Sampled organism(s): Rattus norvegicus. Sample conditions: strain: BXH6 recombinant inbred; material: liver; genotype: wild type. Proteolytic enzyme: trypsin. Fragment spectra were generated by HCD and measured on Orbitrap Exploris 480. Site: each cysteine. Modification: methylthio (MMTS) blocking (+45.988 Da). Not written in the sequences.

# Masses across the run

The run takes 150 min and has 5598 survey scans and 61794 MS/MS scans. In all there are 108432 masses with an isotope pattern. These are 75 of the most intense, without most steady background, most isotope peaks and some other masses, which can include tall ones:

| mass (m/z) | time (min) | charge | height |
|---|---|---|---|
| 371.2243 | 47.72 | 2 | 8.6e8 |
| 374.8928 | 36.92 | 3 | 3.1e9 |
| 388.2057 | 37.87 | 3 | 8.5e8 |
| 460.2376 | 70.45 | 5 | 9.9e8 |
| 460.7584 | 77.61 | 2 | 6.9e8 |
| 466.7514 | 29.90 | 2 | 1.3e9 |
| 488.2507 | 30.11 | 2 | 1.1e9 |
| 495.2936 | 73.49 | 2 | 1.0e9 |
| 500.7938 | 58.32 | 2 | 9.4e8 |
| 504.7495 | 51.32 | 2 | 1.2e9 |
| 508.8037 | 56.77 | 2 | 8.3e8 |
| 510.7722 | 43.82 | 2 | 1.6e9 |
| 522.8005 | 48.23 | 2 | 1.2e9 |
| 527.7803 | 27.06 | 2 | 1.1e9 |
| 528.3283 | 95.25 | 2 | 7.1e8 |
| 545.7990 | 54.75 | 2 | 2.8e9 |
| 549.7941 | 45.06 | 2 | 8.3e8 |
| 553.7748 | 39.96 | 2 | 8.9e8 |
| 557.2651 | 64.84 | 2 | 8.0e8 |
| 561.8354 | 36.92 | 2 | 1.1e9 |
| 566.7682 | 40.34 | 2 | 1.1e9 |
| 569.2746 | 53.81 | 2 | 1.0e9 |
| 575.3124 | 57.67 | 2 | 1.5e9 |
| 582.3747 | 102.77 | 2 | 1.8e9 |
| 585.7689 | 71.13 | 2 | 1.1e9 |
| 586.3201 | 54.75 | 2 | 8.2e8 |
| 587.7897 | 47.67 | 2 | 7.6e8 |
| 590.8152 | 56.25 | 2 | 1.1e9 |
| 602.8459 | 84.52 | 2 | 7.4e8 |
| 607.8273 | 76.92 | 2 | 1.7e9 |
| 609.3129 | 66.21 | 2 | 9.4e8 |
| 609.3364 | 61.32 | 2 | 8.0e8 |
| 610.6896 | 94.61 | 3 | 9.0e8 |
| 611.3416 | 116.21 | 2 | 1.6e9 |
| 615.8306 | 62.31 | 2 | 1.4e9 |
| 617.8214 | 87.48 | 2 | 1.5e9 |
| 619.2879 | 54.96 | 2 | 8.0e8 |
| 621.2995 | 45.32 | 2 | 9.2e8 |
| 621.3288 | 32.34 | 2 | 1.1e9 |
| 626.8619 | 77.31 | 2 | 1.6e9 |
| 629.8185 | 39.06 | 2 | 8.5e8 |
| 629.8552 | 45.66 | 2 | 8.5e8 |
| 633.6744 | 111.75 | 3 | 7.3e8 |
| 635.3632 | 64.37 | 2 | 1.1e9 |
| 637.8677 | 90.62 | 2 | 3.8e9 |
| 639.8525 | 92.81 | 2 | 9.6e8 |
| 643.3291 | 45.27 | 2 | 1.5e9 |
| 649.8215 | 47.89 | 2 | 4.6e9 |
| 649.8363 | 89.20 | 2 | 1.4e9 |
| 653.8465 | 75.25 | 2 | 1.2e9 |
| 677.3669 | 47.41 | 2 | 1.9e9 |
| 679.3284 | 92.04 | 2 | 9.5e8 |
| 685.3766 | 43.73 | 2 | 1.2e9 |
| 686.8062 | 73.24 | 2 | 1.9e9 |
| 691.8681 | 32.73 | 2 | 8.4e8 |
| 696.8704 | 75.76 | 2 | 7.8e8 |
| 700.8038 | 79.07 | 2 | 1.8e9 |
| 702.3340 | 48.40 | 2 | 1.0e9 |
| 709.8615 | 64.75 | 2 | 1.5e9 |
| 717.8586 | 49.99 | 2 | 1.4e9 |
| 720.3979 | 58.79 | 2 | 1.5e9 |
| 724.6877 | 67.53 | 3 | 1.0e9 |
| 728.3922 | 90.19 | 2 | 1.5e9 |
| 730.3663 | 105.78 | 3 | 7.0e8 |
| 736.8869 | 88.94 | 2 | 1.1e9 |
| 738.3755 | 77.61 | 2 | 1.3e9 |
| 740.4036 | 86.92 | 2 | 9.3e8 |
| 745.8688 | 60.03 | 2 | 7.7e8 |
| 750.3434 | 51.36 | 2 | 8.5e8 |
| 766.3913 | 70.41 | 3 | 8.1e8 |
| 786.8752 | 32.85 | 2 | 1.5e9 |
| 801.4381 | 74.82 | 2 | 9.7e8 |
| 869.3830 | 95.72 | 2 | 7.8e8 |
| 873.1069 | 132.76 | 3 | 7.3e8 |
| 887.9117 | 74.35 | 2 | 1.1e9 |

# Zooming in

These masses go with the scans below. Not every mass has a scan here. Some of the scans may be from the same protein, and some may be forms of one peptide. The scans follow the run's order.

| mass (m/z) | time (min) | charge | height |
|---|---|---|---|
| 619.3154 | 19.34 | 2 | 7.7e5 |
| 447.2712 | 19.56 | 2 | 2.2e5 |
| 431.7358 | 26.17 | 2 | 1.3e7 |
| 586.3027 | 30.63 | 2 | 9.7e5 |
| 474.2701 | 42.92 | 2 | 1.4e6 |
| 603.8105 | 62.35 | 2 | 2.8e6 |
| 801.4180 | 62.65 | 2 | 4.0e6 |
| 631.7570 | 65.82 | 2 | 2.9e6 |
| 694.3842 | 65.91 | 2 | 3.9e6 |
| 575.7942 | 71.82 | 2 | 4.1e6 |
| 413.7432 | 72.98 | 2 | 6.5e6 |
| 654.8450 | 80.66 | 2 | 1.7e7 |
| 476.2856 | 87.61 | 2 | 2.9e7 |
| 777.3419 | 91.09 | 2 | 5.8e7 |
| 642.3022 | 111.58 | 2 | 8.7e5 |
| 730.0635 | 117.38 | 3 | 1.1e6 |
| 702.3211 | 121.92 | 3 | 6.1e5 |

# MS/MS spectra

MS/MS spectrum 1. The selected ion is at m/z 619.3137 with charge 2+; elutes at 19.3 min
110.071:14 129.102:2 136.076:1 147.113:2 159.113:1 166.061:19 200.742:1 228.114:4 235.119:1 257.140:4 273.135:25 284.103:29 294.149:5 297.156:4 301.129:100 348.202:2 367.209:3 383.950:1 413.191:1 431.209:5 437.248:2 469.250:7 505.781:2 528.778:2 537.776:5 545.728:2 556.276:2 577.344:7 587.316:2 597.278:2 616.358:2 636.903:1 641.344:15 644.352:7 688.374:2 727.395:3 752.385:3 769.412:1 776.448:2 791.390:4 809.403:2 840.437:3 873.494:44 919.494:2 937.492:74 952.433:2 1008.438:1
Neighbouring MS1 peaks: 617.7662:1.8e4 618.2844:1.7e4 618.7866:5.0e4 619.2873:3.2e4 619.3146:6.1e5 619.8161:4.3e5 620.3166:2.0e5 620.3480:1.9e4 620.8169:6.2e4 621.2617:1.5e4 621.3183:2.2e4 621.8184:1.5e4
Marked peaks: y1 +K (147.113), y2 +M[Oxidation] (294.149), y3 +H (431.209), y5 +PL (641.344), y7 +AQ (840.437), y8 +P (937.492), y8++ (469.250), y9++ +H (537.776), b2 +YH (301.129), b5 +PAQ (597.278), y1-H2O (129.102), y3-CH4SO (367.209), y5-CH4SO (577.344), y8-CH4SO (873.494), y8-CH4SO++ (437.248), y9-CH4SO++ (505.781), a2 (273.135), parent-CH4SO++ (587.316), int. HP (235.119), int. PAQ (297.156), int. PLH (348.202), int. PAQPLH (644.352), imm H (110.071), imm Y (136.076)
Putative peptide: YHPAQPLHM[Oxidation]K - very strong
From: D-amino-acid oxidase (Dao, O35078)

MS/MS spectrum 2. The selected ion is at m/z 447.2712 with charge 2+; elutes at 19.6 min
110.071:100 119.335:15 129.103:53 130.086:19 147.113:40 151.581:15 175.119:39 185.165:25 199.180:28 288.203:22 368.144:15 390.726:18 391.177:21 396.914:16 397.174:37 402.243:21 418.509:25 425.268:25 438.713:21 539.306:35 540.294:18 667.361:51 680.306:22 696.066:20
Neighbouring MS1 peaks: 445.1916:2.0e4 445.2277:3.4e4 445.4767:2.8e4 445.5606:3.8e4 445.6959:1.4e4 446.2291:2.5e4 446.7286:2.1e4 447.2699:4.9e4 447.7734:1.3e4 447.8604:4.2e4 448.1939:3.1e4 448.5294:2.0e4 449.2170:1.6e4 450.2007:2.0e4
Marked peaks: y1 +R (175.119), y3 +VQ (402.243), y4 +H (539.306), y5 +Q (667.361), y6++ +L (390.726), a2 (199.180), imm H (110.071)
Putative peptide: ILQHVQR - strong

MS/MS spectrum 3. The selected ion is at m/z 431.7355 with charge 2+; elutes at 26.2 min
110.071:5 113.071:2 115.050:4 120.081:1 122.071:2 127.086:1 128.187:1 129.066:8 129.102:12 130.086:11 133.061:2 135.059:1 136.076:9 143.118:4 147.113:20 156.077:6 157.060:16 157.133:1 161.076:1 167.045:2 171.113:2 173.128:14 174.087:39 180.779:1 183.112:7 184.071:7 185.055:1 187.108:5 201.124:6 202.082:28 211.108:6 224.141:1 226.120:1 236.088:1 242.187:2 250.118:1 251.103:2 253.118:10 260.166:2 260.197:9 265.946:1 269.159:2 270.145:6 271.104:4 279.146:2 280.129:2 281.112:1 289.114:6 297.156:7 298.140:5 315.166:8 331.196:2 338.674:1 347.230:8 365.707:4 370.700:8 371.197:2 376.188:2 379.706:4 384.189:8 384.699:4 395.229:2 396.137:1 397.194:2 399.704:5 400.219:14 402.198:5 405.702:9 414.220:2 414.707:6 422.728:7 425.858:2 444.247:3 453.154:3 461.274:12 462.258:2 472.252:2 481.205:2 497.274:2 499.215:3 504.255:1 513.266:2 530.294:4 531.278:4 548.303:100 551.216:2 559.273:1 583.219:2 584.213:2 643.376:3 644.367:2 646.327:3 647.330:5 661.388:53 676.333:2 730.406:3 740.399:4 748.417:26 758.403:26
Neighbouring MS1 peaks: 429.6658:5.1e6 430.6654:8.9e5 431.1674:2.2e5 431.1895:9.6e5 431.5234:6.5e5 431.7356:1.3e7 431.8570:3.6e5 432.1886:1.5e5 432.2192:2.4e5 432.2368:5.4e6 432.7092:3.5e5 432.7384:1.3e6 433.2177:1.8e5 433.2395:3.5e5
Marked peaks: y1 +K (147.113), y2 +L (260.197), y3 +S (347.230), y4 +N (461.274), y5 +S (548.303), y6 +L (661.388), y6++ (331.196), y7 +S (748.417), b2 +NS (202.082), b3 +L (315.166), b4 +S (402.198), y1-H2O (129.102), y1-NH3 (130.086), y2-H2O (242.187), y4-NH3 (444.247), y5-H2O (530.294), y5-NH3 (531.278), y6-H2O (643.376), y6-NH3 (644.367), y7-H2O (730.406), y7-H2O++ (365.707), b2-H2O (184.071), b2-NH3 (185.055), b3-H2O (297.156), b3-NH3 (298.140), b4-H2O (384.189), b5-NH3 (499.215), a2 (174.087), parent-H2O++ (422.728), int. SL-CO (173.128), int. SL-H2O (183.112), int. SL (201.124), int. SNS-H2O (271.104), int. SNS (289.114)
Putative peptide: NSLSNSLK - very strong
From: Squalene synthase (Fdft1, Q02769)

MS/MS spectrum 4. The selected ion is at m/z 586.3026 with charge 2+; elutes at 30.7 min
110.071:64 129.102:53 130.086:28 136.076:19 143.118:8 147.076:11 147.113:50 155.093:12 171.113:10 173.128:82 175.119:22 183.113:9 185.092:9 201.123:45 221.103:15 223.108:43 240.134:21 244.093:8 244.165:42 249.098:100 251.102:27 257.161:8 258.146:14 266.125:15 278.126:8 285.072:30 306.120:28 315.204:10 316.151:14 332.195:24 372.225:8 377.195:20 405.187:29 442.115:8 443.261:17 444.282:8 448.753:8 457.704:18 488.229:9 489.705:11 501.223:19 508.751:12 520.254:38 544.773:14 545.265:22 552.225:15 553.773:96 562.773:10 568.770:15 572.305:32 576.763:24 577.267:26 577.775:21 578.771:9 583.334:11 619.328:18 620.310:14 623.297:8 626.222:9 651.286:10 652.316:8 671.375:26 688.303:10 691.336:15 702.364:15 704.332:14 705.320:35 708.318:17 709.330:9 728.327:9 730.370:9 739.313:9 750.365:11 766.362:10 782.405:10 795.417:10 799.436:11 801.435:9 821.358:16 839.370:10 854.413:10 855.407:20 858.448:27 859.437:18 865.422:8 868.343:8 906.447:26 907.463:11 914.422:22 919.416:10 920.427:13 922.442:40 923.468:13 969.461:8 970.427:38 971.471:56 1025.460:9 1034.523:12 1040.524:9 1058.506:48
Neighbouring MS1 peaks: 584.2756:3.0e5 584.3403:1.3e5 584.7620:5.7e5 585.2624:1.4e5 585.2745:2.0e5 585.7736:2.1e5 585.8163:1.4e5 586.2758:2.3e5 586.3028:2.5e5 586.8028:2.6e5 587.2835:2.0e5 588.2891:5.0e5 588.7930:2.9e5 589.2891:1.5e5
Marked peaks: y1 +K (147.113), y2 +P (244.165), y3 +A (315.204), y4 +G (372.225), y5 +A (443.261), y6 +E (572.305), y7 +V (671.375), y8 +Q (799.436), y10 +GD (971.471), y11 +S (1058.506), b2 +LS (201.123), b3 +G (258.146), b5 +DQ (501.223), y1-H2O (129.102), y1-NH3 (130.086), y8-NH3 (782.405), b2-H2O (183.113), b3-H2O (240.134), a2 (173.128)
Putative peptide: LSGDQVEAGAPK - very strong
From: Treacher Collins Franceschetti syndrome 1, homolog (Predicted), isoform CRA_a (Tcof1_predicted, A6IXE0)

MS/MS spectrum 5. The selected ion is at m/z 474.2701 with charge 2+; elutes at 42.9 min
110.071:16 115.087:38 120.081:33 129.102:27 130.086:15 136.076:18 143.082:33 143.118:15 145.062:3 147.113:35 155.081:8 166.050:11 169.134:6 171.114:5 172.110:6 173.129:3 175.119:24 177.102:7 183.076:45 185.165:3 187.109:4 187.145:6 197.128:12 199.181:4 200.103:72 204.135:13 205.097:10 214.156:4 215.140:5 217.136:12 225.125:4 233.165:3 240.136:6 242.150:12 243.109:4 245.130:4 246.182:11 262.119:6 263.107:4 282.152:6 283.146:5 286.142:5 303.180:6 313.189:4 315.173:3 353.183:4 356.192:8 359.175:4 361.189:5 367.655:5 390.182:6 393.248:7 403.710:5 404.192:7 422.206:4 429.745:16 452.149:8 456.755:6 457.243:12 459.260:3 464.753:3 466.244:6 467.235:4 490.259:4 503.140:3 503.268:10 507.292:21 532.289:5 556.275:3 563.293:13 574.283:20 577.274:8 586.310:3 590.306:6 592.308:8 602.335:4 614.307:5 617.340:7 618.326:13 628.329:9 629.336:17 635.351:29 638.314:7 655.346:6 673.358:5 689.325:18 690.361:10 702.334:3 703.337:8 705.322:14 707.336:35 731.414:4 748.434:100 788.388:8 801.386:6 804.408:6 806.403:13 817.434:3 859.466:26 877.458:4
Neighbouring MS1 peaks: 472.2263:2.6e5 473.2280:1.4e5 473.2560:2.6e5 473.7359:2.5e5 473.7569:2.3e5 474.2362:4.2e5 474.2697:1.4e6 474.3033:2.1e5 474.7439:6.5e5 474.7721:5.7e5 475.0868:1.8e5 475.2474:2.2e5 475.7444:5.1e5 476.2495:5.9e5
Marked peaks: y1 +K (147.113), y2 +V (246.182), y3 +F (393.248), y4 +N (507.292), y5 +Q (635.351), y6 +L (748.434), b2 +AQ (200.103), b3 +L (313.189), y1-H2O (129.102), y1-NH3 (130.086), y5-NH3 (618.326), y6-NH3 (731.414), y7-NH3 (859.466), b2-NH3 (183.076), a2 (172.110), int. LQN (356.192), int. NFV (361.189), imm F (120.081)
Putative peptide: AQLQNFVK - very strong
From: Arf-GAP with coiled-coil, ANK repeat and PH domain-containing protein (Acap2, A0A8I5ZV04)

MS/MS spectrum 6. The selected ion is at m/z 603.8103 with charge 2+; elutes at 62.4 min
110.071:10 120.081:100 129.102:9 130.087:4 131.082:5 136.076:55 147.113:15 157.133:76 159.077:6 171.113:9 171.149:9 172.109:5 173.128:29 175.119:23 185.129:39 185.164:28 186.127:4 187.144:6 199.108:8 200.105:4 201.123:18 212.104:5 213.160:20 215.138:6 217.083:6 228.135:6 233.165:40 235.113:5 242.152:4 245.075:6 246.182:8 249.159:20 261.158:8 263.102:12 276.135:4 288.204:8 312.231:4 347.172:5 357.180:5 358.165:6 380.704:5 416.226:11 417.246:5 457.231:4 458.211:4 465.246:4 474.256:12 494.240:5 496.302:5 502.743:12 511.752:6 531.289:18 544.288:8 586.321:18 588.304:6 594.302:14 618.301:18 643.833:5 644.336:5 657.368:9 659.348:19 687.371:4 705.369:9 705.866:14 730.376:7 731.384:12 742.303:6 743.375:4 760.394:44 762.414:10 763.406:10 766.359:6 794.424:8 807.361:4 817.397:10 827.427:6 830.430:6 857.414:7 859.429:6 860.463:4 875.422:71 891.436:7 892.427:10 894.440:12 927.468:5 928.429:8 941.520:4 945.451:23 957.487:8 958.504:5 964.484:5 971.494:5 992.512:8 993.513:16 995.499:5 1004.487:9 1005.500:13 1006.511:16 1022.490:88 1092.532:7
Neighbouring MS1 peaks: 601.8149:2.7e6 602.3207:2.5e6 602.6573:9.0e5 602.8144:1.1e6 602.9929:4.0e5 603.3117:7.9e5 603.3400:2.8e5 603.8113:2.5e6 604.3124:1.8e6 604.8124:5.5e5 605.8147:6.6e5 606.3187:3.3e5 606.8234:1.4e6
Marked peaks: y1 +R (175.119), y2 +L (288.204), y3 +E (417.246), y4 +N (531.289), y5 +Q (659.348), y6 +T (760.394), y6++ (380.704), y7 +D (875.422), y8 +F (1022.490), y8++ (511.752), b2 +AL (185.129), y6-NH3 (743.375), y7-H2O (857.414), y8-H2O (1004.487), y8-H2O++ (502.743), a2 (157.133), int. DT (217.083), int. LF-CO (233.165), int. LF (261.158), int. FD (263.102), int. NEL (357.180), imm F (120.081)
Putative peptide: ALFDTQNELR - very strong
From: Bifunctional heparan sulfate N-deacetylase/N-sulfotransferase 1 (Ndst1, Q02353)

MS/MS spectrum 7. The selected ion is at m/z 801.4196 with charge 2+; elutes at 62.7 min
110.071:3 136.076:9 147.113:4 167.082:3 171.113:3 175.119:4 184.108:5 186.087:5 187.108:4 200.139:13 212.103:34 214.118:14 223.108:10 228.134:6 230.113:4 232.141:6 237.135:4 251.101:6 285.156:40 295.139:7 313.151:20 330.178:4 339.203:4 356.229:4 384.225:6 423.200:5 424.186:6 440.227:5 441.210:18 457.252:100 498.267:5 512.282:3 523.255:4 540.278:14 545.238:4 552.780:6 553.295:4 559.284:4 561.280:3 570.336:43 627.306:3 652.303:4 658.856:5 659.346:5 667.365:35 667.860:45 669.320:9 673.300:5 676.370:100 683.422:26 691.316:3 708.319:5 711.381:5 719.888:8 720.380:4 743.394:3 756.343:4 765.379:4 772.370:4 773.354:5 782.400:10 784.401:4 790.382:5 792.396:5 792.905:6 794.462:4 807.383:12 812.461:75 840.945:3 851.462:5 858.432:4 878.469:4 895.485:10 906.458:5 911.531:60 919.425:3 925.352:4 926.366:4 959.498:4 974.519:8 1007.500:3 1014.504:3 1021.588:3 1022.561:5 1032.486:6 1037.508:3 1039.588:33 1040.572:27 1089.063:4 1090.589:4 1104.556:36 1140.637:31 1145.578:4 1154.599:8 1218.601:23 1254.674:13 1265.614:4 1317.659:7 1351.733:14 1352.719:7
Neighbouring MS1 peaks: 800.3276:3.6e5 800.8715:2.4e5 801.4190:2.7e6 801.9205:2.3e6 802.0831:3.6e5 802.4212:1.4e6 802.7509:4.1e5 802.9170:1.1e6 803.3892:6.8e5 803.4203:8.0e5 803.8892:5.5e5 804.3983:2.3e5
Marked peaks: y1 +R (175.119), y2 +G (232.141), y4 +PQ (457.252), y5 +L (570.336), y6 +I (683.422), y7 +E (812.461), y8 +V (911.531), y9 +Q (1039.588), y10 +T (1140.637), y11 +N (1254.674), y12 +P (1351.733), y12++ (676.370), y13++ +S (719.888), b2 +YS (251.101), b7 (790.382), b8 +E (919.425), b9 +I (1032.486), b10 +L (1145.578), y4-NH3 (440.227), y7-H2O (794.462), y9-H2O (1021.588), y9-NH3 (1022.561), y12-H2O++ (667.365), y12-NH3++ (667.860), y13-NH3++ (711.381), b5-H2O (545.238), b6-H2O (673.300), b7-H2O (772.370), b7-NH3 (773.354), b9-H2O (1014.504), a2 (223.108), parent-NH3++ (792.905), int. PN-CO (184.108), int. QG (186.087), int. QV-CO (200.139), int. PN (212.103), int. QV (228.134), int. TQ (230.113), int. PNT-H2O (295.139), int. PNT (313.151), int. LPQ (339.203), int. PNTQ (441.210), int. PNTQV (540.278), int. PNTQVE (669.320), imm Y (136.076)
Putative peptide: YSPNTQVEILPQGR - very strong
From: Macrophage-capping protein (Capg, Q6AYC4)

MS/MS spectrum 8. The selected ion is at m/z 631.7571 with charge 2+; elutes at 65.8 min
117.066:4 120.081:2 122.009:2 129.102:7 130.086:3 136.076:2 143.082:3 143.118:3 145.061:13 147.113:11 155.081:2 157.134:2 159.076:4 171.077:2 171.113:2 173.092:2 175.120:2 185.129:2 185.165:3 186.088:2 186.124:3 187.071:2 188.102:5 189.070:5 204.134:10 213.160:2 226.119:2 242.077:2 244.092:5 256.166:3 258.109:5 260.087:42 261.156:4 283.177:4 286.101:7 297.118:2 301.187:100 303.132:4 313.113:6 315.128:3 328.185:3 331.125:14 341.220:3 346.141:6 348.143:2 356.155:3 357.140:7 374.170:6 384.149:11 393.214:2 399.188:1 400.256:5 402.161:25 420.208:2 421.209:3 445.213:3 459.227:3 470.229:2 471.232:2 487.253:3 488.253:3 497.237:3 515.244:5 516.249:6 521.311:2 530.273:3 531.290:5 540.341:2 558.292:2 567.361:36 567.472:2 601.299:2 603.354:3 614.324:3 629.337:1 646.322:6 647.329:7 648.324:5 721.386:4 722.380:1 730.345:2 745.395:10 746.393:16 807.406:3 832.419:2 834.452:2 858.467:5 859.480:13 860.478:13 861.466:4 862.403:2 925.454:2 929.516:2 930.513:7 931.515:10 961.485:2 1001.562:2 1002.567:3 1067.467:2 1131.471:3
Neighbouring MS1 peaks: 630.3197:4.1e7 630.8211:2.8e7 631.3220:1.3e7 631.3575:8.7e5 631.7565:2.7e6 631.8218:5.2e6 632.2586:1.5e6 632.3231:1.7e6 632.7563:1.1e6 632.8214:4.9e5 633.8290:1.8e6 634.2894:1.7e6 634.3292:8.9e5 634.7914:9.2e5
Marked peaks: y1 +K (147.113), y2 +N (261.156), y4 +FL (521.311), y6 +AE (721.386), y8 +GM[Oxidation] (925.454), y10 +GC (1131.471), b2 +MG (189.070), y1-H2O (129.102), y1-NH3 (130.086), y10-CH4SO (1067.467), imm F (120.081)
Putative peptide: MGCGM[Oxidation]AEFLNK - strong
From: Squalene synthase (Fdft1, Q02769)

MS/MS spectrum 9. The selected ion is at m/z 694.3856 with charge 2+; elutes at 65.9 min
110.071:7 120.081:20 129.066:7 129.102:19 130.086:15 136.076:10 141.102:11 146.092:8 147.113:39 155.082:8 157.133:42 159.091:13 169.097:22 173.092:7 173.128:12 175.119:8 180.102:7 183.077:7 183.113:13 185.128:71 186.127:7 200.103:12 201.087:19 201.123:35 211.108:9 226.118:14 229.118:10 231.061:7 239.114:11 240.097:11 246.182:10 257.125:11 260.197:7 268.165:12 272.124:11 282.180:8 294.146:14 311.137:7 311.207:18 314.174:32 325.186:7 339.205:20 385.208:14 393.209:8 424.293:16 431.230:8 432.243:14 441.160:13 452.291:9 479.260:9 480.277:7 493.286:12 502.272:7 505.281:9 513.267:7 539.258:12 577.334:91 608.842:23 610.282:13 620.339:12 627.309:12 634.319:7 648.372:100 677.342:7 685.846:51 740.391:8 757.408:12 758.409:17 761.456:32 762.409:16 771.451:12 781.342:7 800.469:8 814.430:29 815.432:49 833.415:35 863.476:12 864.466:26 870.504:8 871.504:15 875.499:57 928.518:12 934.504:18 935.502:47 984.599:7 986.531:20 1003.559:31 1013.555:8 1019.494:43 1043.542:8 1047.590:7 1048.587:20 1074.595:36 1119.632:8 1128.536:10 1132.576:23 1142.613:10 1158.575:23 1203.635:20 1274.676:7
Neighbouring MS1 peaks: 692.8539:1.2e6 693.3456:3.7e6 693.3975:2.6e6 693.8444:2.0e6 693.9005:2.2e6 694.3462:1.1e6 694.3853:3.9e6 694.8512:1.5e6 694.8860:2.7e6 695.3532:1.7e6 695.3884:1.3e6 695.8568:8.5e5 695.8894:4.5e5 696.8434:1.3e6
Marked peaks: y1 +K (147.113), y2 +V (246.182), y4 +SF (480.277), y5 +P (577.334), y6 +A (648.372), y7 +I (761.456), y8 +N (875.499), y9 +Q (1003.559), y10 +A (1074.595), y11 +E (1203.635), y12 +A (1274.676), b2 +LA (185.128), b3 +E (314.174), b4 +A (385.208), b5 +Q (513.267), b6 +N (627.309), b7 +I (740.391), y1-H2O (129.102), y1-NH3 (130.086), y9-NH3 (986.531), b6-NH3 (610.282), a2 (157.133), int. AEA (272.124), int. IAP (282.180), int. PSFV (431.230), imm F (120.081)
Putative peptide: LAEAQNIAPSFVK - very strong
From: ATP-dependent zinc metalloprotease YME1L1 (Yme1l1, Q925S8)
Probable second peptide in the scan: LGPALATGNVVVM[Oxidation]K (2+), giving b3 (268.165), y2 (294.146), b4 (339.205), y9 (934.504), y10 (1047.590)

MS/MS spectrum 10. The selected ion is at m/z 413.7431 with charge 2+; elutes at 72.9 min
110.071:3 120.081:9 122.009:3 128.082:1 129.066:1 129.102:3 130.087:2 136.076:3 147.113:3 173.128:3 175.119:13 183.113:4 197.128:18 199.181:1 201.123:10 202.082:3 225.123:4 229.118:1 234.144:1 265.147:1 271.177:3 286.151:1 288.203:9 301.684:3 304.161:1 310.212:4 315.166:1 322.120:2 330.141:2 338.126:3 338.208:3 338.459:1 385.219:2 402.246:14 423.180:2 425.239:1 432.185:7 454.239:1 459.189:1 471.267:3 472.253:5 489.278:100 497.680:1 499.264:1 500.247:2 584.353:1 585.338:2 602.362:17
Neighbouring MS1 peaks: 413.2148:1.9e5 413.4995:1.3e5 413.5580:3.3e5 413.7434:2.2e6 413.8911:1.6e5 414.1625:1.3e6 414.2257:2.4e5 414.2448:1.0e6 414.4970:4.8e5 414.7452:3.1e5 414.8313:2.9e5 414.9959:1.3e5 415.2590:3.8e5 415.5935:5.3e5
Marked peaks: y1 +R (175.119), y2 +I (288.203), y3 +N (402.246), y4 +S (489.278), y5 +I (602.362), y5++ (301.684), b2 +[Gln->pyro-Glu]-QL (225.123), b3 +I (338.208), b4 +S (425.239), y2-NH3 (271.177), y3-NH3 (385.219), y4-H2O (471.267), y4-NH3 (472.253), y5-H2O (584.353), y5-NH3 (585.338), a2 (197.128), a3 (310.212), int. IS-CO (173.128), int. IS-H2O (183.113), int. IS (201.123), int. SN (202.082), int. ISN (315.166)
Putative peptide: [Gln->pyro-Glu]-QLISNIR - moderate / [Gln->pyro-Glu]-QLLSNIR - very weak
I/L variants: identical fragment masses.
From: Squalene synthase (Fdft1, Q02769)

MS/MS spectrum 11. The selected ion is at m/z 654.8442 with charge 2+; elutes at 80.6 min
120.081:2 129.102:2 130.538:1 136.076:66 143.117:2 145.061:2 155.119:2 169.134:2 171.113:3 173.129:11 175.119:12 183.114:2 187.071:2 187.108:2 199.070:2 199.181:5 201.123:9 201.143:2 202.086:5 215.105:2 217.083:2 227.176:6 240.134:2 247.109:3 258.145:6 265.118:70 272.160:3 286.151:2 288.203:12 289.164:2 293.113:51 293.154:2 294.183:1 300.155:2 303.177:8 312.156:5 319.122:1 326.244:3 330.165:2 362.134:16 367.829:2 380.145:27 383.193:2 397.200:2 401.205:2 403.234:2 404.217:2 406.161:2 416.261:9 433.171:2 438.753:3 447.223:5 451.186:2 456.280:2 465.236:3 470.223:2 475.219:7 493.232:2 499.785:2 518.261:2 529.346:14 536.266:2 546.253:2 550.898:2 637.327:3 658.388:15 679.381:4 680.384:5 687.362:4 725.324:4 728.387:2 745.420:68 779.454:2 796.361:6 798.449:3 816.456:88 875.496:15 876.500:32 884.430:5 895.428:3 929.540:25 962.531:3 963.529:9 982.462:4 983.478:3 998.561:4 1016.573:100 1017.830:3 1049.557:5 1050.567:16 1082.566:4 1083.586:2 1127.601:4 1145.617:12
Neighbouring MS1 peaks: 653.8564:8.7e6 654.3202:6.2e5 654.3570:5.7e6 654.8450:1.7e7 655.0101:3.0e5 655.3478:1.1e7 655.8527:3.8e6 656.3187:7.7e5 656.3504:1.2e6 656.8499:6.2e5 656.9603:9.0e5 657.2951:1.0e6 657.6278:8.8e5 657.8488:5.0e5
Marked peaks: y1 +R (175.119), y2 +Q (303.177), y3 +L (416.261), y4 +L (529.346), y5 +E (658.388), y6 +S (745.420), y7 +A (816.456), y8 +L (929.540), y9 +S (1016.573), y10 +E (1145.617), b2 +YE (293.113), b3 +S (380.145), b4 +L (493.232), y2-NH3 (286.151), y6-NH3 (728.387), y7-H2O (798.449), y9-H2O (998.561), y9-H2O++ (499.785), y10-H2O (1127.601), b3-H2O (362.134), b4-H2O (475.219), b5-H2O (546.253), a2 (265.118), a4 (465.236), int. SL-CO (173.129), int. SL-H2O (183.114), int. ES-H2O (199.070), int. LL-CO (199.181), int. SL (201.123), int. ES (217.083), int. LL (227.176), int. SLA (272.160), int. ESL-H2O (312.156), int. ESL (330.165), int. ESLA (401.205), imm Y (136.076)
Putative peptide: YESLASELLQR - very strong
From: UDP-glucuronosyltransferase 1A5 (Ugt1a5, Q64638) (or a close relative)

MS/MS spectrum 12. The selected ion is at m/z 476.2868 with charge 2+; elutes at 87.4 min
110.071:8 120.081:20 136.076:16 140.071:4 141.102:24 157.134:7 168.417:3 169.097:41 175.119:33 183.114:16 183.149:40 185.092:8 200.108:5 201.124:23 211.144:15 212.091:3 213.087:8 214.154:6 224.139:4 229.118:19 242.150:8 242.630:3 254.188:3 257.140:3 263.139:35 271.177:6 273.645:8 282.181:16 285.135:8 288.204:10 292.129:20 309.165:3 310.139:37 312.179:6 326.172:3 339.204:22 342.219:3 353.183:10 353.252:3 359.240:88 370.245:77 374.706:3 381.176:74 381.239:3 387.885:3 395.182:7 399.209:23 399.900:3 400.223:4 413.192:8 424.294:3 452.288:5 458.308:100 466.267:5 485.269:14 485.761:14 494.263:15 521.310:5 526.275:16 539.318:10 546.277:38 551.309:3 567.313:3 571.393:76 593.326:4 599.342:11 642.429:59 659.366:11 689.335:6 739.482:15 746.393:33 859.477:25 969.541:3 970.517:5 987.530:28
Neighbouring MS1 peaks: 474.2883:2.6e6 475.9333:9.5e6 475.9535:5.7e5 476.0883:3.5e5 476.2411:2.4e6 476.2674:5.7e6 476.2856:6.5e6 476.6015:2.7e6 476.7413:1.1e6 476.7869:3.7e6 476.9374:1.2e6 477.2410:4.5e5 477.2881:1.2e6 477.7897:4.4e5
Marked peaks: y1 +R (175.119), y2 +L (288.204), y3 +A (359.240), y4 +V (458.308), y5 +L (571.393), y6 +A (642.429), y7 +P (739.482), y7++ (370.245), b2 +[Gln->pyro-Glu]-QT (213.087), b3 +P (310.139), b4 +A (381.176), b5 +L (494.263), b6 +V (593.326), y2-NH3 (271.177), b3-H2O (292.129), a2 (185.092), a4 (353.183), a5 (466.267), int. PA-CO (141.102), int. PA (169.097), int. PAL (282.181), int. PALVA (452.288)
Putative peptide: [Gln->pyro-Glu]-QTPALVALR - very strong
From: 3-alpha-hydroxysteroid dehydrogenase (Akr1c9, P23457)
Probable second peptide in the scan: LDPIQLSIFSHR (3+), giving b2 (229.118), y2 (312.179), b3 (326.172), y3 (399.209), y4 (546.277), b5 (567.313), y5 (659.366), y6 (746.393), y7 (859.477), y8 (987.530)

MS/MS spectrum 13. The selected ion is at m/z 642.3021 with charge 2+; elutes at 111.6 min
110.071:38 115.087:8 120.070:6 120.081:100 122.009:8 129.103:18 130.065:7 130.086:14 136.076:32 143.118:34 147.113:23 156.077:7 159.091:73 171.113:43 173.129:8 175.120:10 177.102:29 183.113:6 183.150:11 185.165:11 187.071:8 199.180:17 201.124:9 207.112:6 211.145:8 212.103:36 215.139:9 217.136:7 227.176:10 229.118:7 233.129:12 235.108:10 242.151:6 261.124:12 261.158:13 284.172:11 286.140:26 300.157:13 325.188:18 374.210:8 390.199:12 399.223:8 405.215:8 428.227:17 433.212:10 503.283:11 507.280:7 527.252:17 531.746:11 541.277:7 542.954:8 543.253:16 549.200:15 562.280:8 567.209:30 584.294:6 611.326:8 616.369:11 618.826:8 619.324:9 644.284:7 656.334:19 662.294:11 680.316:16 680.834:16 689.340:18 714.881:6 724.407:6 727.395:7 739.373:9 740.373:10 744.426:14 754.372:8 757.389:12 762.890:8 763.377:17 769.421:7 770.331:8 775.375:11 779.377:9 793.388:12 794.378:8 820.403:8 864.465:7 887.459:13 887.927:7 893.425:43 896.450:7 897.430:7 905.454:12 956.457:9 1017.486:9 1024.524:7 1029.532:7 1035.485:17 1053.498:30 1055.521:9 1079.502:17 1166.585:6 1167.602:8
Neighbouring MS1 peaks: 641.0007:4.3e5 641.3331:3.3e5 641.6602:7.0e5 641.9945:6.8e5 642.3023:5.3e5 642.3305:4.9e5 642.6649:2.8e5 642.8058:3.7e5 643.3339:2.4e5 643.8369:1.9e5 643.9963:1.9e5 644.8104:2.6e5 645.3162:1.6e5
Marked peaks: y1 +K (147.113), y3 +GG (261.158), y4 +E (390.199), y5 +L (503.283), y6 +L (616.369), y7 +Q (744.426), y8 +C (893.425), y9 +W (1079.502), y1-H2O (129.103), y1-NH3 (130.086), y7-NH3 (727.395), y9-NH3++ (531.746), a2 (177.102), int. LEG (300.157), imm F (120.081), imm W (159.091)
Putative peptide: GFWCQLLEGGK - very strong
From: Bifunctional heparan sulfate N-deacetylase/N-sulfotransferase 1 (Ndst1, Q02353)

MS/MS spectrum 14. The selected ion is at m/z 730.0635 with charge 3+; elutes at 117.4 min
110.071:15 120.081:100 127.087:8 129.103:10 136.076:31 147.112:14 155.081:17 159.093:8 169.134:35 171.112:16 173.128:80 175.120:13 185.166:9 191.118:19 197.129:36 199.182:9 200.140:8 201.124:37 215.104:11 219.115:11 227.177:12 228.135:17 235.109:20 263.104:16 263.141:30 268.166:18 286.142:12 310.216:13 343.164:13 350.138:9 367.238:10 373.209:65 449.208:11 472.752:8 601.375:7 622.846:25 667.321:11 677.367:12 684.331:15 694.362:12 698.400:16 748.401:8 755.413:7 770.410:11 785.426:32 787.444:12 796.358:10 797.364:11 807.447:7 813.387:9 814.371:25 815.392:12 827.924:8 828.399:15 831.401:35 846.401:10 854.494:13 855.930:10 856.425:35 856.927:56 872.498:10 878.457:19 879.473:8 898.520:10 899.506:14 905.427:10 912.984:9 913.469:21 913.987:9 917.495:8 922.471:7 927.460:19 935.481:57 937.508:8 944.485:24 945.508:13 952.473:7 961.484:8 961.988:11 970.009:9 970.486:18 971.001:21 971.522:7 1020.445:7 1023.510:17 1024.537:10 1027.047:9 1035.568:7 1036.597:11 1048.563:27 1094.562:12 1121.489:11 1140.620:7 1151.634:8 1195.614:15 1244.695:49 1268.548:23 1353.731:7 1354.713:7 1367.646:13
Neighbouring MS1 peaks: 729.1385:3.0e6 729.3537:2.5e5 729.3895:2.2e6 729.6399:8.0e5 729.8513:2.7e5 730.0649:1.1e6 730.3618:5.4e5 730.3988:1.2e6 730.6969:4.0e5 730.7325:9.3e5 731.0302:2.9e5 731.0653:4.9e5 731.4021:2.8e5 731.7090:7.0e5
Marked peaks: y1 +K (147.112), y3 +PE (373.209), y8 (878.457), y9 +G (935.481), y10 +L (1048.563), y12 +PV (1244.695), y12++ (622.846), b2 +VA (171.112), b7 (684.331), b8 +F (831.401), b9 +I (944.485), b11 +PV (1140.620), y1-H2O (129.103), b8-H2O (813.387), b8-NH3 (814.371), b9-NH3 (927.460), b10-H2O (1023.510), imm F (120.081)
Putative peptide: VALNDGNFIPVLGFGTTVPEK - strong
From: 3-alpha-hydroxysteroid dehydrogenase (Akr1c9, P23457)

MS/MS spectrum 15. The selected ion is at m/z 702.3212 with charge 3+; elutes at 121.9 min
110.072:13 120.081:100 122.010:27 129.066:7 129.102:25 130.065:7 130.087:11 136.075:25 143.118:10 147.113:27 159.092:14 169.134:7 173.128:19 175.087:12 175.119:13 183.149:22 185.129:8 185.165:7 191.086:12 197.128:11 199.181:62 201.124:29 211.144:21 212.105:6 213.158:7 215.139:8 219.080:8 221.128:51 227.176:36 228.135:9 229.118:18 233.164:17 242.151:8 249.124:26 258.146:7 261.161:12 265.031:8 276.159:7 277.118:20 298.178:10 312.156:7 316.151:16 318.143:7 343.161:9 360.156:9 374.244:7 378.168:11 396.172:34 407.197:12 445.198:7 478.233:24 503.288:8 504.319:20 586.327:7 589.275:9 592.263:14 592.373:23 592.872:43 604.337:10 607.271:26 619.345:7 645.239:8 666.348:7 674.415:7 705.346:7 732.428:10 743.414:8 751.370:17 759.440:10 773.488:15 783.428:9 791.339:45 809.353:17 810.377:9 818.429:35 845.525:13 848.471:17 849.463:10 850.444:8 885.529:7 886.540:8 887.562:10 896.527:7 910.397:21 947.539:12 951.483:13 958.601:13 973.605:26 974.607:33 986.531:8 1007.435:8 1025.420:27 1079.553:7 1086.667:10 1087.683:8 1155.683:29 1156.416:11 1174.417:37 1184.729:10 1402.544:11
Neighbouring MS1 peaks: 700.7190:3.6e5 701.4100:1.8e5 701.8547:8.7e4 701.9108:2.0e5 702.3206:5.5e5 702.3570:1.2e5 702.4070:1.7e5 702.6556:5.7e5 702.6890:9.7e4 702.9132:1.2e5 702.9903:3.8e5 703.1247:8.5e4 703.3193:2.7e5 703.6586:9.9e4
Marked peaks: y1 +K (147.113), y2 +E (276.159), y3 +M (407.197), y4 +A (478.233), y5 +E (607.271), y6 +W[Oxidation] (809.353), y7 +T (910.397), y8 +D (1025.420), y9 +C (1174.417), y11 +DI (1402.544), b2 +LL (227.176), b3 +F (374.244), b4 +E (503.288), b5 +T (604.337), b7 +VD (818.429), y1-H2O (129.102), y1-NH3 (130.087), y2-H2O (258.146), y6-H2O (791.339), y6-H2O++ (396.172), y9-H2O (1156.416), b5-H2O (586.327), a2 (199.181), int. TVD (316.151), int. FET-H2O (360.156), int. FET (378.168), imm F (120.081), imm W (159.092)
Putative peptide: LLFETVDICDTW[Oxidation]EAMEK - strong
From: 3-alpha-hydroxysteroid dehydrogenase (Akr1c9, P23457)

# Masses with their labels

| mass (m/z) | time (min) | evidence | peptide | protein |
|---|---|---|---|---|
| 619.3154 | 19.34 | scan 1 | YHPAQPLHM[Oxidation]K | Dao |
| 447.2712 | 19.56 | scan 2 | ILQHVQR | - |
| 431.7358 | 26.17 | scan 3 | NSLSNSLK | Fdft1 |
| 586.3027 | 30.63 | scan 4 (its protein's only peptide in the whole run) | LSGDQVEAGAPK | Treacher Collins Franceschetti syndrome 1, homolog (Predicted), isoform CRA_a (A6IXE0) (rests on one peptide) |
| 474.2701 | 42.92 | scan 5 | AQLQNFVK | Acap2 |
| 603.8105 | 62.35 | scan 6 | ALFDTQNELR | Ndst1 |
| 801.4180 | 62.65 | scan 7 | YSPNTQVEILPQGR | Capg |
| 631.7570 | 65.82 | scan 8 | MGCGM[Oxidation]AEFLNK | Fdft1 |
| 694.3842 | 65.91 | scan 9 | LAEAQNIAPSFVK | Yme1l1 |
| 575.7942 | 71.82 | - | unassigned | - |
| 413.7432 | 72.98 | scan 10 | [Gln->pyro-Glu]-QLISNIR (I or L uncertain) | Fdft1 |
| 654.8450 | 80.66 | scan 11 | YESLASELLQR | Ugt1a5 (or a close relative) |
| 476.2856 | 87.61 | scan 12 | [Gln->pyro-Glu]-QTPALVALR | Akr1c9 |
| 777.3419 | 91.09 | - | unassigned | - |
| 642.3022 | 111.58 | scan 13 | GFWCQLLEGGK | Ndst1 |
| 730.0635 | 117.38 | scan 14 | VALNDGNFIPVLGFGTTVPEK | Akr1c9 |
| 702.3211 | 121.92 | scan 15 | LLFETVDICDTW[Oxidation]EAMEK | Akr1c9 |

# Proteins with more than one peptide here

- Scans 3, 8 and 10: 3 peptides of Squalene synthase (Fdft1, Q02769). These scans cover residues 34-41, 150-160 and 361-367 of its 416 residues.
- Scans 6 and 13: 2 peptides of Bifunctional heparan sulfate N-deacetylase/N-sulfotransferase 1 (Ndst1, Q02353). These scans cover residues 337-346 and 815-825 of its 882 residues.
- Scans 12, 14 and 15: 3 peptides of 3-alpha-hydroxysteroid dehydrogenase (Akr1c9, P23457). These scans cover residues 8-28, 137-153 and 250-258 of its 322 residues.